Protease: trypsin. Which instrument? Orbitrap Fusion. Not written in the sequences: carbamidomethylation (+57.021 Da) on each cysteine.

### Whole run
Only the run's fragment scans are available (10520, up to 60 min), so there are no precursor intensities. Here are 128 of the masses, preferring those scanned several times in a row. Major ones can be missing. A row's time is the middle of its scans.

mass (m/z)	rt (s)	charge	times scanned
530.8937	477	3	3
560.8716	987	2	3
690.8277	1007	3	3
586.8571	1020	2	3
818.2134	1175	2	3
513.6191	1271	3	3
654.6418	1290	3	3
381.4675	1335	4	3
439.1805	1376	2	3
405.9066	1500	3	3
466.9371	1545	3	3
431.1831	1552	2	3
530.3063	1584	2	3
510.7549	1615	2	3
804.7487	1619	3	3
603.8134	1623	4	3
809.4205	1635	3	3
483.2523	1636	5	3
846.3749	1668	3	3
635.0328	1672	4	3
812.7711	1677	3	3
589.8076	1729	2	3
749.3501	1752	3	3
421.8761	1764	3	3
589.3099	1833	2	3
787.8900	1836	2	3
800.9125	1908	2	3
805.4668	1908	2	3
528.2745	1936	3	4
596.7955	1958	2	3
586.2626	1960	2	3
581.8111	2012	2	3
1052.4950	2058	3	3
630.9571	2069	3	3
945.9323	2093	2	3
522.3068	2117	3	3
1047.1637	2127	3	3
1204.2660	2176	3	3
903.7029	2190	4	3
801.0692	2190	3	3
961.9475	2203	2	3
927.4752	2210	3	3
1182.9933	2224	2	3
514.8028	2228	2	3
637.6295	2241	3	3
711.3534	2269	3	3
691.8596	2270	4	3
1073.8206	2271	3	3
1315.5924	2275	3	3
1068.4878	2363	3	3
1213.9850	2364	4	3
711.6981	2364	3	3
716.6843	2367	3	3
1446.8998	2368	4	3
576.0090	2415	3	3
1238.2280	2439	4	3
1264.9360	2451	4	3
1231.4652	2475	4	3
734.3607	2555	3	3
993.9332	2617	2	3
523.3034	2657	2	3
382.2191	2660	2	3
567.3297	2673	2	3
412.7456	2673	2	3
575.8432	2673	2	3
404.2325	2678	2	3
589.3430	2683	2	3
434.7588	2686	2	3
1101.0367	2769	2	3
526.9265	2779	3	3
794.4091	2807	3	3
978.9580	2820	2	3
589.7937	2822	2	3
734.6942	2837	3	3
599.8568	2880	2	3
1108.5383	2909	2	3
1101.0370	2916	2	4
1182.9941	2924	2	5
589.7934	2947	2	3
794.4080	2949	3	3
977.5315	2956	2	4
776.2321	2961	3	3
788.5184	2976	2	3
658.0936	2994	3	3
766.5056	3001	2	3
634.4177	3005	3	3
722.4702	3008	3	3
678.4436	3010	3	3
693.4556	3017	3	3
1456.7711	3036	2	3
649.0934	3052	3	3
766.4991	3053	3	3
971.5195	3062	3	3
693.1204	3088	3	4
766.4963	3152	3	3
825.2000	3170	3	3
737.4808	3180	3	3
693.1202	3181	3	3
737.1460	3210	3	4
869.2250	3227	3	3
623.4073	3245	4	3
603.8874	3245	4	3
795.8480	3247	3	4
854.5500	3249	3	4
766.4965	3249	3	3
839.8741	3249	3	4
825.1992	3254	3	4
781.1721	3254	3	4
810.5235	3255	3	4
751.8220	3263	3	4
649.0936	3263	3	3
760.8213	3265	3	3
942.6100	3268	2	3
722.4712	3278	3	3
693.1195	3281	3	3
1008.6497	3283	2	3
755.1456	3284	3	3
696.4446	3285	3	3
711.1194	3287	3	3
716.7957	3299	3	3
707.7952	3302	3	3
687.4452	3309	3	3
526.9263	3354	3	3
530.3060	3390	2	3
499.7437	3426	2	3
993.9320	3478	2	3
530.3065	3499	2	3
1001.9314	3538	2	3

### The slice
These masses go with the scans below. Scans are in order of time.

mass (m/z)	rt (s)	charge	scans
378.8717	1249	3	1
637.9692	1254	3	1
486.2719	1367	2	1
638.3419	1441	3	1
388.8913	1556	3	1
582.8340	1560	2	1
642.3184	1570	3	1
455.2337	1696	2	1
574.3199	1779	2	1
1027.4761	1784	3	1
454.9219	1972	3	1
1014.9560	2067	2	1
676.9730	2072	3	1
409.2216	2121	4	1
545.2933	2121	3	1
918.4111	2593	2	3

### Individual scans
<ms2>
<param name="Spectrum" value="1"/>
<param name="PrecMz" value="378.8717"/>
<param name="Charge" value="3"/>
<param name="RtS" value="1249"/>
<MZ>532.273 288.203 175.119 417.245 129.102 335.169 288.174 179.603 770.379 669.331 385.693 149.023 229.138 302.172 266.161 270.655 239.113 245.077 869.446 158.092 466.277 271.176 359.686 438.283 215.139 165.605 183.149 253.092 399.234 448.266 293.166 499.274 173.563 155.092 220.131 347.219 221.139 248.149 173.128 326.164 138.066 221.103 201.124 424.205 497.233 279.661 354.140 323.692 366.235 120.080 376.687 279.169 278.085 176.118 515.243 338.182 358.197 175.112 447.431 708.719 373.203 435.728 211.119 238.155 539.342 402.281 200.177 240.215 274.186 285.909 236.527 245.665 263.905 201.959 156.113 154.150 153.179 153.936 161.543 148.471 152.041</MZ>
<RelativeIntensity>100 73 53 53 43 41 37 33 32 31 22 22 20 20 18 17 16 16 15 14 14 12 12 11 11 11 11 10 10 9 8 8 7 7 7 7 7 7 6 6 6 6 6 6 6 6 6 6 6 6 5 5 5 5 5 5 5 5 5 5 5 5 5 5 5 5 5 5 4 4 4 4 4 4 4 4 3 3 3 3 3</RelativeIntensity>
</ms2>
Ranking:
  HKVTHDELR	near certain
Peak identities:
158.092	y1-NH3
173.128	internal VT-CO
175.119	y1
201.124	internal VT
211.119	internal TH-CO
221.103	internal TH-H2O
239.113	internal TH
245.077	internal DE
248.149	b2-H2O
253.092	internal HD
266.161	b2
271.176	y2-NH3
288.203	y2
293.166	b5-H2O^2
302.172	b5^2
326.164	y5-H2O^2
335.169	y5^2
338.182	internal VTH
347.219	b3-H2O
354.140	internal THD
359.686	b6^2
376.687	y6-H2O^2
385.693	y6^2
399.234	y3-H2O
417.245	y3
424.205	b7^2
438.283	a4
448.266	b4-H2O
466.277	b4
499.274	y8^2
515.243	y4-NH3
532.273	y4
669.331	y5
770.379	y6
869.446	y7

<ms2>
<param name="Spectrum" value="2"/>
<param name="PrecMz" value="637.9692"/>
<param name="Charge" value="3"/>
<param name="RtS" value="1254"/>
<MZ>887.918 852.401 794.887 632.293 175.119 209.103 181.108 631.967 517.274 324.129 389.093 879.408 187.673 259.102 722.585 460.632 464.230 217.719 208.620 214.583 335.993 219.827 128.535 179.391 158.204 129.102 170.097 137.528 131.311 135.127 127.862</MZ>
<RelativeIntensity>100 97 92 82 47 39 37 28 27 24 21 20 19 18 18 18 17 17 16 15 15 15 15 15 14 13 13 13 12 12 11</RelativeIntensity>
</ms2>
Ranking:
  HADSRPANSSEKDNIDR	very likely
Peak identities:
175.119	y1
181.108	a2
209.103	b2
324.129	b3
517.274	y4
631.967	precursor-H2O^3
632.293	y5
794.887	y14^2
852.401	y15^2
879.408	y16-NH3^2
887.918	y16^2

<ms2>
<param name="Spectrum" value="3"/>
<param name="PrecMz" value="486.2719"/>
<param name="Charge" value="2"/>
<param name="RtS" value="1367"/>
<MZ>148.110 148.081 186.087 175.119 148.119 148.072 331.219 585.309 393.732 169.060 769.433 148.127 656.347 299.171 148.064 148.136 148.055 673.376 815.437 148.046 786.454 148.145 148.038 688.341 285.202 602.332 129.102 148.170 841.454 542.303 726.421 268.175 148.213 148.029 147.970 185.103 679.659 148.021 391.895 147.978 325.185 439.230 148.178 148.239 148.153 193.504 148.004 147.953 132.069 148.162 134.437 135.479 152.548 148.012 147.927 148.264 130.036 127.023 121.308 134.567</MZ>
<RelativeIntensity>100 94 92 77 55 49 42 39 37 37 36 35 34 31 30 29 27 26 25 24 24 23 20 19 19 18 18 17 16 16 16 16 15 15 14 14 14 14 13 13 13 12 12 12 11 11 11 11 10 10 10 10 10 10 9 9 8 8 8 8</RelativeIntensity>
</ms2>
Ranking:
  GQLAAAERR	near certain
Peak identities:
169.060	b2-NH3
175.119	y1
186.087	b2
299.171	b3
331.219	y2
393.732	y7^2
585.309	y5-NH3
602.332	y5
656.347	y6-NH3
673.376	y6
769.433	y7-NH3
786.454	y7

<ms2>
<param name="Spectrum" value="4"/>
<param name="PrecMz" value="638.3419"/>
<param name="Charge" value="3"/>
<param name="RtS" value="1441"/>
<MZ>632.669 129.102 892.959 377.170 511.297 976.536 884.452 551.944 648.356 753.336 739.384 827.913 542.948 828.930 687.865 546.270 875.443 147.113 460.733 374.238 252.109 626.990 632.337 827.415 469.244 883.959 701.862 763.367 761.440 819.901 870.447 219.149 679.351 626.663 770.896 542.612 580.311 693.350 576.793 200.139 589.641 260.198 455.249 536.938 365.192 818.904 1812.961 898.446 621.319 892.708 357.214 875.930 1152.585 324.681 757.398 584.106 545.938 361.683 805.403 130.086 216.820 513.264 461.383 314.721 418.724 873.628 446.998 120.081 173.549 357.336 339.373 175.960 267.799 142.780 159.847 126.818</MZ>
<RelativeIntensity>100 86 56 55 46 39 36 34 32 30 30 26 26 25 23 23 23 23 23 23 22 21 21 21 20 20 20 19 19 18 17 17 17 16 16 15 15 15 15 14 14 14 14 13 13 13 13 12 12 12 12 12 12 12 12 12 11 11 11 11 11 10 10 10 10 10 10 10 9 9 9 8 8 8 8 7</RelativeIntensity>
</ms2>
Ranking:
  KQDRPNPTSQLHHNLK	near certain
Peak identities:
120.081	b2-H2O^2
129.102	y1-H2O
130.086	y1-NH3
147.113	y1
252.109	internal HN
260.198	y2
324.681	y5^2
357.214	y3-NH3
361.683	b6-NH3^2
365.192	internal HNL
374.238	y3
418.724	b7^2
460.733	b8-NH3^2
469.244	b8^2
511.297	y4
576.793	b10^2
632.337	precursor-H2O^3
632.669	precursor-NH3^3
648.356	y5
693.350	b12-NH3^2
701.862	b12^2
739.384	b6
761.440	y6
818.904	b14-NH3^2
827.415	b14^2
827.913	b14^2 iso1
828.930	y14^2
875.443	b15-NH3^2
883.959	b15^2
884.452	y15-NH3^2
892.959	y15^2
976.536	y8
1152.585	b10

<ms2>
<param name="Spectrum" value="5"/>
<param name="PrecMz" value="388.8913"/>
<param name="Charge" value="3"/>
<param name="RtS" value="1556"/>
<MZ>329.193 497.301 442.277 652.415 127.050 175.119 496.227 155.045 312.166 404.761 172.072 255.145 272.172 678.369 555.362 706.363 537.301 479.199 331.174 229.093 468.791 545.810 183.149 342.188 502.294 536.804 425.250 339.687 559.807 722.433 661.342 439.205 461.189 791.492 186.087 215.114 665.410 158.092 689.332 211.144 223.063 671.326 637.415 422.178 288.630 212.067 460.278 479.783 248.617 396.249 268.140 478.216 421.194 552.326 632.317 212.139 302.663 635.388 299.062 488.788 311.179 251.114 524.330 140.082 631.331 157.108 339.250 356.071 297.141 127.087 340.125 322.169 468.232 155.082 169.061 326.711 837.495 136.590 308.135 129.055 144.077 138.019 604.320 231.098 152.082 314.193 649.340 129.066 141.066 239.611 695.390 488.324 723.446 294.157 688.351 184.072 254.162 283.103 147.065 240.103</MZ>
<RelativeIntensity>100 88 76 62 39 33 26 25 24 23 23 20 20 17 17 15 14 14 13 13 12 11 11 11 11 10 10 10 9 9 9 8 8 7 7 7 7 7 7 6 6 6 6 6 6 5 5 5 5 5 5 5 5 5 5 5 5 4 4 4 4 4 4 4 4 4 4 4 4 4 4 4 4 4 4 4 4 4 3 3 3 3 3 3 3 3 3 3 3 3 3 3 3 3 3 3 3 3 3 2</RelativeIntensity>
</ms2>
Ranking:
  GNGQRPLLGPR	near certain
Peak identities:
127.087	internal GP-CO
136.590	y2^2
144.077	a2
155.045	b2-NH3
155.082	internal GP
157.108	y1-H2O
158.092	y1-NH3
172.072	b2
175.119	y1
183.149	internal PL-CO
186.087	internal GQ
211.144	internal PL
212.067	b3-NH3
229.093	b3
248.617	b5-NH3^2
254.162	y2-H2O
255.145	y2-NH3
272.172	y2
297.141	b6-NH3^2
312.166	y3-NH3
326.711	y6^2
329.193	y3
340.125	b4-NH3
342.188	internal GQR
396.249	y7-NH3^2
404.761	y7^2
425.250	y4-NH3
442.277	y4
460.278	y8-NH3^2
468.791	y8^2
488.788	y9-NH3^2
496.227	b5-NH3
497.301	y9^2
545.810	y10-NH3^2
555.362	y5
635.388	y6-NH3
652.415	y6
706.363	b7-NH3
791.492	y7-NH3

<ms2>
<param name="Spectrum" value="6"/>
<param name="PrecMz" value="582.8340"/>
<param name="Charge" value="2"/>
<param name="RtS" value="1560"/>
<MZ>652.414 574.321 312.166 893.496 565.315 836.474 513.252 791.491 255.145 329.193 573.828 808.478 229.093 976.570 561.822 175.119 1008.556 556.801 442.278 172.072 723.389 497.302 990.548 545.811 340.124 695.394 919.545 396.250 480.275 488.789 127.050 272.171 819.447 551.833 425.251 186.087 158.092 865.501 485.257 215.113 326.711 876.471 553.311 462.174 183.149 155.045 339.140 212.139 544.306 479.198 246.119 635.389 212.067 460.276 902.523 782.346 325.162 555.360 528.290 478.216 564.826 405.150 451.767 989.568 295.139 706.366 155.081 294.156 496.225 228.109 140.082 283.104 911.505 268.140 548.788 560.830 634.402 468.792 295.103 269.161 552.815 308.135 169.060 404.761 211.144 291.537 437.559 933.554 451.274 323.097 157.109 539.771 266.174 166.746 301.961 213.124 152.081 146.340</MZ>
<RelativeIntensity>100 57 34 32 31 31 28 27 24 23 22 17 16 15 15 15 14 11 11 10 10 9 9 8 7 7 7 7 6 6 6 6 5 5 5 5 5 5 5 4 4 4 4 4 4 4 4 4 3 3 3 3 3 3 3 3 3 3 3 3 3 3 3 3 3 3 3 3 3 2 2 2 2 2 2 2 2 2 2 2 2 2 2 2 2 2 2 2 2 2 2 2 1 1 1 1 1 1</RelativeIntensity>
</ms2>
The same neutral mass as scan 5, at another charge and at about the same time. Shared peaks include scan 5's y3, y4, y5, y6, y6^2, y7^2, y8^2 and y9^2.
Ranking:
  GNGQRPLLGPR	near certain
Peak identities:
155.045	b2-NH3
155.081	internal GP
157.109	y1-H2O
158.092	y1-NH3
172.072	b2
175.119	y1
183.149	internal PL-CO
186.087	internal GQ
211.144	internal PL
212.067	b3-NH3
229.093	b3
255.145	y2-NH3
272.171	y2
312.166	y3-NH3
326.711	y6^2
329.193	y3
339.140	b4-H2O
340.124	b4-NH3
396.250	y7-NH3^2
404.761	y7^2
425.251	y4-NH3
442.278	y4
460.276	y8-NH3^2
468.792	y8^2
485.257	a5
488.789	y9-NH3^2
496.225	b5-NH3
497.302	y9^2
513.252	b5
545.811	y10-NH3^2
555.360	y5
573.828	precursor-H2O^2
574.321	precursor-NH3^2
635.389	y6-NH3
652.414	y6
695.394	a7
706.366	b7-NH3
723.389	b7
791.491	y7-NH3
808.478	a8
819.447	b8-NH3
836.474	b8
865.501	a9
876.471	b9-NH3
893.496	b9
919.545	y8-NH3
976.570	y9-NH3
990.548	b10

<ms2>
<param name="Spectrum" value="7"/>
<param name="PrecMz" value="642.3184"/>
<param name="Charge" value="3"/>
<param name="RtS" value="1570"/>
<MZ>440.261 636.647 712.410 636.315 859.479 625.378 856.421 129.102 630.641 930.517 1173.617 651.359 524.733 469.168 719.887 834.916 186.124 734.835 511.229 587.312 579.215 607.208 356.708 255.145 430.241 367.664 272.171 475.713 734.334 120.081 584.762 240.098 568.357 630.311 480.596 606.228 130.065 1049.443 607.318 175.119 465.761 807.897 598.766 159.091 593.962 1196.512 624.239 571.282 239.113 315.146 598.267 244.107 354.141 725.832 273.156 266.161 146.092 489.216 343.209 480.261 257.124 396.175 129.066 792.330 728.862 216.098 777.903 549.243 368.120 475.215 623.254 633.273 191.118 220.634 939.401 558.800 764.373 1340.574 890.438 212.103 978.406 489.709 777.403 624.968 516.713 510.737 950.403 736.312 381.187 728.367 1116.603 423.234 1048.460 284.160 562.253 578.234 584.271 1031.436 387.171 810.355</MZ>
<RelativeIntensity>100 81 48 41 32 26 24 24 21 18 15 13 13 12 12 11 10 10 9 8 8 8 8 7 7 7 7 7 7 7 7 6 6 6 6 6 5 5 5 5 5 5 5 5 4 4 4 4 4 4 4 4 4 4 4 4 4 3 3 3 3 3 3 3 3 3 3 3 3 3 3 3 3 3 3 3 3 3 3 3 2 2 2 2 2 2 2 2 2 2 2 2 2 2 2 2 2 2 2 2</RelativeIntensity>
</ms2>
Ranking:
  QQDDHKGWAFSGKPAPR	near certain
Peak identities:
120.081	Imm-F
159.091	Imm-W
175.119	y1
186.124	internal KG
220.634	y4^2
239.113	b2-H2O
240.098	b2-NH3
244.107	internal GW
255.145	y2-NH3
257.124	b2
266.161	internal HK
272.171	y2
273.156	internal SGK
315.146	internal GWA
343.209	y3
354.141	b3-H2O
356.708	y7^2
367.664	b6-H2O^2
368.120	internal DDH
381.187	internal DHK
396.175	b7-H2O^2
423.234	y4-NH3
430.241	y8^2
440.261	y4
465.761	y9^2
469.168	b4-H2O
489.216	b8-H2O^2
489.709	b8-NH3^2
524.733	b9-H2O^2
558.800	y10^2
568.357	y5
587.312	y11^2
598.267	b10-H2O^2
598.766	b10-H2O^2 iso1
606.228	b5-H2O
607.208	b5-NH3
624.239	b5
625.378	y6
636.315	precursor-H2O^3
636.647	precursor-NH3^3
651.359	y12^2
712.410	y7
719.887	y13^2
734.835	b13-NH3^2
777.403	y14^2
777.903	y14^2 iso1
792.330	b7-NH3
834.916	y15^2
859.479	y8
890.438	y16-NH3^2
930.517	y9
978.406	b8-NH3
1048.460	b9-H2O
1049.443	b9-NH3
1116.603	y10
1173.617	y11
1196.512	b10-NH3
1340.574	b12-NH3

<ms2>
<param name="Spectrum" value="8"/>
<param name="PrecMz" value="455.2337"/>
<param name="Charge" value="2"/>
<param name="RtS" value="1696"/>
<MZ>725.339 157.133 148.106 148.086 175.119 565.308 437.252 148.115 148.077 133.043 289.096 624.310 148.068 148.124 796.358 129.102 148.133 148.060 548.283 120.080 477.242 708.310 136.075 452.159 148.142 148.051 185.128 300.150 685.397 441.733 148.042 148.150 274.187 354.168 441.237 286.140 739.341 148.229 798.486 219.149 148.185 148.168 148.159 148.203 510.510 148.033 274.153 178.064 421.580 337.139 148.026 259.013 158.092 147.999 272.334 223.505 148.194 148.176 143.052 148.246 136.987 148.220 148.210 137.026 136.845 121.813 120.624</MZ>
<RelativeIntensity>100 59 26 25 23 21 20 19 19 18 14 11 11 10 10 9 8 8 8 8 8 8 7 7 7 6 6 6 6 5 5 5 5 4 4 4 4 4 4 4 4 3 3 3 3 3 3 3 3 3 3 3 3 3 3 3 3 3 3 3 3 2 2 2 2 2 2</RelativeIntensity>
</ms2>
Ranking:
  AICQYVR	near certain
Peak identities:
133.043	Imm-C(cam)
136.075	Imm-Y
157.133	a2
158.092	y1-NH3
175.119	y1
185.128	b2
274.187	y2
289.096	internal CQ
437.252	y3
452.159	internal CQY
548.283	y4-NH3
565.308	y4
708.310	y5-NH3
725.339	y5

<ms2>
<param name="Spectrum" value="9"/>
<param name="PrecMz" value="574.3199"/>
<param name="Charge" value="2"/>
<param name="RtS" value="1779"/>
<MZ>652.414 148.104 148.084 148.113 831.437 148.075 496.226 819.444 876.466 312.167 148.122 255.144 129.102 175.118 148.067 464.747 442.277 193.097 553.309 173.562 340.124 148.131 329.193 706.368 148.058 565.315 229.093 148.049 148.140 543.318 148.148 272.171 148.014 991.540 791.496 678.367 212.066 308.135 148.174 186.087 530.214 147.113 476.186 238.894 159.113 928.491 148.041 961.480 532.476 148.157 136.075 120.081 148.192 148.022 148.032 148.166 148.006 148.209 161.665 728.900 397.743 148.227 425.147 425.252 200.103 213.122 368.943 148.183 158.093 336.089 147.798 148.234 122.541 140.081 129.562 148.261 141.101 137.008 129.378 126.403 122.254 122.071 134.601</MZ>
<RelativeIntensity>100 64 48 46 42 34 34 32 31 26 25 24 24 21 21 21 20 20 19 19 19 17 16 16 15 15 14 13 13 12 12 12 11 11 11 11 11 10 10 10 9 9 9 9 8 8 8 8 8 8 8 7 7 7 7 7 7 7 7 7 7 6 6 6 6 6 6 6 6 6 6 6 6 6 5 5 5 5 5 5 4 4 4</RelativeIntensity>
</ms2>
Ranking:
  GNGQ(-nh3)RPLLGPR	toss-up
  GN(-nh3)GQRPLLGPR	long shot
Peak identities for the first candidate:
158.093	y1-NH3
175.118	y1
212.066	b3-NH3
229.093	b3
255.144	y2-NH3
272.171	y2
312.167	y3-NH3
329.193	y3
340.124	b4
425.252	y4-NH3
442.277	y4
496.226	b5
565.315	precursor-H2O^2
652.414	y6
678.367	a7
706.368	b7
819.444	b8
876.466	b9

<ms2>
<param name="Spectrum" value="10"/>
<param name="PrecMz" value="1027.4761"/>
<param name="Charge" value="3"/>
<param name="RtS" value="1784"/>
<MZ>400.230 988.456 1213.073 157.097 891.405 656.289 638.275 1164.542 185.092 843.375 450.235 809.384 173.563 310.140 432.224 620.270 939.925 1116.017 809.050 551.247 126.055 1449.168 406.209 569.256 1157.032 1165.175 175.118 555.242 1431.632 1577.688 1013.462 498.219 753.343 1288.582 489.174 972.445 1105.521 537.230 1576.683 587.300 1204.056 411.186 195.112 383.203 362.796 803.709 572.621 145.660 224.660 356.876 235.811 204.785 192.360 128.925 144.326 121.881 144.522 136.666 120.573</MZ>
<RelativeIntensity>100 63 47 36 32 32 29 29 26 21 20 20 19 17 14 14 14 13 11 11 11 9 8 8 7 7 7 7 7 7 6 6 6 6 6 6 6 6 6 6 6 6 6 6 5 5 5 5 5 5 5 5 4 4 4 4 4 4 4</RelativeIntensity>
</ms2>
Ranking: no peptide assigned

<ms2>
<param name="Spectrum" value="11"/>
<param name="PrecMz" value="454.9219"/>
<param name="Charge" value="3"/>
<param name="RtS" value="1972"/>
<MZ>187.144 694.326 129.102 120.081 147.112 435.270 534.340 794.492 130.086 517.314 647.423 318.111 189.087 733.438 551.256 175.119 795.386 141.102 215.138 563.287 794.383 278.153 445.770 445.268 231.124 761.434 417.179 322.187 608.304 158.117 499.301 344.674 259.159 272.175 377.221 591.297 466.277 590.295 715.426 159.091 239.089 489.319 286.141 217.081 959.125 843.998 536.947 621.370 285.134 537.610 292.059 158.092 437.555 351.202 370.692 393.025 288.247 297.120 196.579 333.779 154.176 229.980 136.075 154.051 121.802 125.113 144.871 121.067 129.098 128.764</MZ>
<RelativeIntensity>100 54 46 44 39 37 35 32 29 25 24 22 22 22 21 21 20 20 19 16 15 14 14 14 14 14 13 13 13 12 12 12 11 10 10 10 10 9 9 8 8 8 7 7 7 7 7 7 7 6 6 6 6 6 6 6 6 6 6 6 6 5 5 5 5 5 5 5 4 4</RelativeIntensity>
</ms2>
Ranking:
  SESKHFLVLFR	near certain
Peak identities:
120.081	Imm-F
158.092	y1-NH3
175.119	y1
189.087	a2
217.081	b2
259.159	y4-NH3^2
285.134	b5^2
322.187	y2
435.270	y3
466.277	y7^2
517.314	y4-NH3
534.340	y4
551.256	b5-H2O
647.423	y5
794.492	y6

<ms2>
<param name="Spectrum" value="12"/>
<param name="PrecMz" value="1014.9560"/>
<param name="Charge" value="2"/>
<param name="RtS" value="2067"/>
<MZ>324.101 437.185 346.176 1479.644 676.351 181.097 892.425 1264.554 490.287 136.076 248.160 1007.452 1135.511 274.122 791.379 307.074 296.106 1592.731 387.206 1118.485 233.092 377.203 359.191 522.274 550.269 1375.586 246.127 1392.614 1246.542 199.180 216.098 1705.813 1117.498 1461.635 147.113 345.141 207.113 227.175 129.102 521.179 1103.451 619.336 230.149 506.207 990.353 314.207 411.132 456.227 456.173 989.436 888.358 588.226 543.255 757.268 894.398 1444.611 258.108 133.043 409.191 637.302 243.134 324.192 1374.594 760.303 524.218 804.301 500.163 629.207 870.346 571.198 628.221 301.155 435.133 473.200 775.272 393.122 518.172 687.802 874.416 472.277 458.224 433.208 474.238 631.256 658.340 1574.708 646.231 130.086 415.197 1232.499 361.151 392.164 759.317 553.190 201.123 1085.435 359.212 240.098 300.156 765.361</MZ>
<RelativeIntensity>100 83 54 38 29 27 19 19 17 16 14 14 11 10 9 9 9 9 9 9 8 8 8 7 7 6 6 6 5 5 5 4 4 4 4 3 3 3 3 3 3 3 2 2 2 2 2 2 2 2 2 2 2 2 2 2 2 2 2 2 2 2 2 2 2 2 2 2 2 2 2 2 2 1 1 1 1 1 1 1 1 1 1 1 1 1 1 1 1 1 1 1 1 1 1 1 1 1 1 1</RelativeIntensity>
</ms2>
Ranking:
  YCLISQEQDTDGELETK	near certain
Peak identities:
129.102	y1-H2O
130.086	y1-NH3
133.043	Imm-C(cam)
136.076	Imm-Y
147.113	y1
199.180	internal LI-CO
201.123	internal IS
216.098	internal SQ
227.175	internal LI
230.149	y2-H2O
240.098	internal QE-H2O
243.134	internal EL
246.127	internal CL-CO
248.160	y2
258.108	internal QE
274.122	internal CL
296.106	a2
300.156	internal GEL
314.207	internal LIS
324.101	b2
345.141	internal SQE
359.191	y3-H2O
377.203	y3
387.206	internal CLI
409.191	a3
437.185	b3
458.224	internal ISQE
472.277	y4-H2O
473.200	internal SQEQ
474.238	internal CLIS
490.287	y4
522.274	a4
550.269	b4
637.302	b5
658.340	y6-H2O
676.351	y6
687.802	y12-H2O^2
765.361	b6
791.379	y7
874.416	y8-H2O
892.425	y8
894.398	b7
989.436	y9-H2O
1007.452	y9
1117.498	y10-H2O
1118.485	y10-NH3
1135.511	y10
1246.542	y11-H2O
1264.554	y11
1374.594	y12-H2O
1375.586	y12-NH3
1392.614	y12
1461.635	y13-H2O
1479.644	y13
1574.708	y14-H2O
1592.731	y14
1705.813	y15

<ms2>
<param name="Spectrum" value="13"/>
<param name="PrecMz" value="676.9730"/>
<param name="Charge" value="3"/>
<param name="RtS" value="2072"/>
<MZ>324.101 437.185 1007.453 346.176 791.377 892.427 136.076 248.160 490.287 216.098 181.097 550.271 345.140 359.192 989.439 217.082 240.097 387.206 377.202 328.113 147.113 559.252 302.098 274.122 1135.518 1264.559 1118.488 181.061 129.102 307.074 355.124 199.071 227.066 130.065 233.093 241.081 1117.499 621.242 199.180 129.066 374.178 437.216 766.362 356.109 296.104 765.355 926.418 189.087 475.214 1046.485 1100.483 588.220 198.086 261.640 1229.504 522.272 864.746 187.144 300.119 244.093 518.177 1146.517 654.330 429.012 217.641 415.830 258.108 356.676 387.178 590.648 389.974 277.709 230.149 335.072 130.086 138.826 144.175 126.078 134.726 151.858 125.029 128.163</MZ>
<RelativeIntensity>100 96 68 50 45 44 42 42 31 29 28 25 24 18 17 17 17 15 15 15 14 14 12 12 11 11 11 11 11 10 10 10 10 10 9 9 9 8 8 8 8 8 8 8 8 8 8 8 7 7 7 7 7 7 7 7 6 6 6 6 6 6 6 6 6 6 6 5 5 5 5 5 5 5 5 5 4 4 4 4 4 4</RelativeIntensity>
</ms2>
Same neutral mass as scan 12, in a different charge state and at about the same time. Recurring here: scan 12's y2, y3, y4, y7, y8, y9, y10 and y11.
Ranking:
  YCLISQEQDTDGELETK	near certain
Peak identities:
129.102	y1-H2O
130.086	y1-NH3
136.076	Imm-Y
147.113	y1
189.087	internal DT-CO
198.086	internal SQ-H2O
199.071	internal DT-H2O
216.098	internal SQ
217.082	internal DT
230.149	y2-H2O
240.097	internal QE-H2O
244.093	internal QD
248.160	y2
258.108	internal QE
274.122	internal CL
296.104	a2
302.098	internal DGE
324.101	b2
345.140	internal SQE
359.192	y3-H2O
377.202	y3
387.206	internal CLI
437.185	b3
490.287	y4
522.272	a4
550.271	b4
559.252	y10-H2O^2
765.355	b6
791.377	y7
892.427	y8
989.439	y9-H2O
1007.453	y9
1117.499	y10-H2O
1118.488	y10-NH3
1135.518	y10
1264.559	y11

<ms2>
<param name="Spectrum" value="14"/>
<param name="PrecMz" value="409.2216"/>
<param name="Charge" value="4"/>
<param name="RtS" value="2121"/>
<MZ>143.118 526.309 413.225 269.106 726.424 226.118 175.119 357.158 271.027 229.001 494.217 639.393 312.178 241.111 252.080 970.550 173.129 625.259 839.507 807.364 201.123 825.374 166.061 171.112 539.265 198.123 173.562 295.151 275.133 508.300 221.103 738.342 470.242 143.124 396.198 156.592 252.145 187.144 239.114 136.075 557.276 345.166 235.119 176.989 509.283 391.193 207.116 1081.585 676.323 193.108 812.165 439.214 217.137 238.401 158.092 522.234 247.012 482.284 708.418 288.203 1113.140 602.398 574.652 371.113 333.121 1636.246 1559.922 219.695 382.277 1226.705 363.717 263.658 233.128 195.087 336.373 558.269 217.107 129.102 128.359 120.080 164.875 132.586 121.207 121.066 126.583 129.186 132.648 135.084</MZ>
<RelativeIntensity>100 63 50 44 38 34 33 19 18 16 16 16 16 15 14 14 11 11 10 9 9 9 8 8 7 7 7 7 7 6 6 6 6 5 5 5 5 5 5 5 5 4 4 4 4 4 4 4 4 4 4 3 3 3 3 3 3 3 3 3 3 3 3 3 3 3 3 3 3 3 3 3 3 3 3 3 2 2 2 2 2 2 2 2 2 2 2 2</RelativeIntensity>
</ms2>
Ranking:
  GLMHPQMLSILTHR	near certain
Peak identities:
143.118	a2
156.592	y2^2
158.092	y1-NH3
171.112	b2
173.129	internal LS-CO
175.119	y1
198.123	internal PQ-CO
201.123	internal LS
207.116	y3^2
221.103	internal TH-H2O
226.118	internal PQ
235.119	internal HP
239.114	internal TH
241.111	internal MH-CO
263.658	y4^2
269.106	internal MH
295.151	y2-NH3
312.178	y2
357.158	internal PQM
363.717	y6^2
396.198	y3-NH3
413.225	y3
439.214	b4
470.242	internal PQML
494.217	internal MHPQ
508.300	y4-H2O
509.283	y4-NH3
526.309	y4
557.276	internal PQMLS
639.393	y5
708.418	y6-H2O
726.424	y6
839.507	y7
970.550	y8
1081.585	y9-NH3

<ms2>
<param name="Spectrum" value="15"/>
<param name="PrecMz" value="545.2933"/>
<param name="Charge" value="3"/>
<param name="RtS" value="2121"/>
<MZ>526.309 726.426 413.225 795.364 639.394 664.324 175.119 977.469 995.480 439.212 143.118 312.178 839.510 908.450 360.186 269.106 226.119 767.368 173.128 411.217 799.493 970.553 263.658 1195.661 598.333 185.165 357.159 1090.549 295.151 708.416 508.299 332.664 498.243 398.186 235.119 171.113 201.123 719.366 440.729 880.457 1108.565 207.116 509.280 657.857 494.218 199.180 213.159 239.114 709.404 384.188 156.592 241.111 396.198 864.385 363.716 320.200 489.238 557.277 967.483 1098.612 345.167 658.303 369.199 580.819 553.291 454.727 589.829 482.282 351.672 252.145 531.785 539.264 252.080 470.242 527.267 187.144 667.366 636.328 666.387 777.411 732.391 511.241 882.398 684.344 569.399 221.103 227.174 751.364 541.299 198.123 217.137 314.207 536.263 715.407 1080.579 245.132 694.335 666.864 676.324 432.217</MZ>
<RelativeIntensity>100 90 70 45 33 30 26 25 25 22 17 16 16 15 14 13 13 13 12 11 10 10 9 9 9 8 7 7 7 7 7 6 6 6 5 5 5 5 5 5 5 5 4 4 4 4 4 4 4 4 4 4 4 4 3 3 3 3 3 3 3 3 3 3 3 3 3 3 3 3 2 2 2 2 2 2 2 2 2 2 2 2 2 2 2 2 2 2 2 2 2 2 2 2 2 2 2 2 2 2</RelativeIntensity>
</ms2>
Same neutral mass as scan 14, at another charge and at about the same time. The peaks in common include that scan's y3^2, y4, y4^2, y5, y6, y6^2, y7 and y8.
Ranking:
  GLMHPQMLSILTHR	near certain
Peak identities:
143.118	a2
156.592	y2^2
171.113	b2
173.128	internal LS-CO
175.119	y1
198.123	internal PQ-CO
199.180	internal IL-CO
201.123	internal LS
207.116	y3^2
217.137	internal LM-CO
221.103	internal TH-H2O
226.119	internal PQ
227.174	internal IL
235.119	internal HP
239.114	internal TH
241.111	internal MH-CO
245.132	internal LM
263.658	y4^2
269.106	internal MH
295.151	y2-NH3
312.178	y2
314.207	internal LSI
320.200	y5^2
332.664	b6^2
357.159	internal PQM
363.716	y6^2
396.198	y3-NH3
398.186	b7^2
411.217	a4
413.225	y3
439.212	b4
454.727	b8^2
470.242	internal PQML
489.238	b9-H2O^2
494.218	internal MHPQ
498.243	b9^2
508.299	y4-H2O
509.280	y4-NH3
526.309	y4
536.263	b5
541.299	y9-NH3^2
557.277	internal PQMLS
598.333	y10^2
636.328	a6
639.394	y5
657.857	y11-H2O^2
664.324	b6
666.864	y11^2
667.366	y11^2 iso1
708.416	y6-H2O
709.404	y6-NH3
726.426	y6
767.368	a7
795.364	b7
839.510	y7
880.457	a8
908.450	b8
967.483	a9
970.553	y8
977.469	b9-H2O
995.480	b9
1090.549	b10-H2O
1098.612	y9
1108.565	b10
1195.661	y10

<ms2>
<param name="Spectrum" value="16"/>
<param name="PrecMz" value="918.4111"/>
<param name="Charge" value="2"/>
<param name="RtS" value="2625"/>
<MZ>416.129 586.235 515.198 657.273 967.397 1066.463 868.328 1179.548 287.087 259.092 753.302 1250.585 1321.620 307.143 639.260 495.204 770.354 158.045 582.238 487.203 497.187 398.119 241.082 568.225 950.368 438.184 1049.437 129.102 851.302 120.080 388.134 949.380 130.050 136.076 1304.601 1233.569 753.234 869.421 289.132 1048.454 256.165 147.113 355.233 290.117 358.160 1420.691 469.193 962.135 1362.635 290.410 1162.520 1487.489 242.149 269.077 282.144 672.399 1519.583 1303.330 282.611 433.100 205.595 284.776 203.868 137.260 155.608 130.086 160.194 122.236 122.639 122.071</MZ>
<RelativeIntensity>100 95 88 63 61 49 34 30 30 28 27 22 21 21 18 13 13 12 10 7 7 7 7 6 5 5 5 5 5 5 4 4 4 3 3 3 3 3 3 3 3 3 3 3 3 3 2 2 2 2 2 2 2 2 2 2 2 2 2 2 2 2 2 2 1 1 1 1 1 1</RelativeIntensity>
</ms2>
Ranking: no confident match

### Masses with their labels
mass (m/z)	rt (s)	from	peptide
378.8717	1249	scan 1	HKVTHDELR
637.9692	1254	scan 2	HADSRPANSSEKDNIDR
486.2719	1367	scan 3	GQLAAAERR
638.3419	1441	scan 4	KQDRPNPTSQLHHNLK
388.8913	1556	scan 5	GNGQRPLLGPR
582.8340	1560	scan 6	GNGQRPLLGPR
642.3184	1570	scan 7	QQDDHKGWAFSGKPAPR
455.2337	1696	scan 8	AICQYVR
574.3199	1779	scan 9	GNGQ(-nh3)RPLLGPR (only a guess)
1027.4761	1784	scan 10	not assigned
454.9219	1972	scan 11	SESKHFLVLFR
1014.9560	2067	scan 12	YCLISQEQDTDGELETK
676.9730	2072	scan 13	YCLISQEQDTDGELETK
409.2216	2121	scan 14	GLMHPQMLSILTHR
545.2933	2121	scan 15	GLMHPQMLSILTHR
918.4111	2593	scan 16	not assigned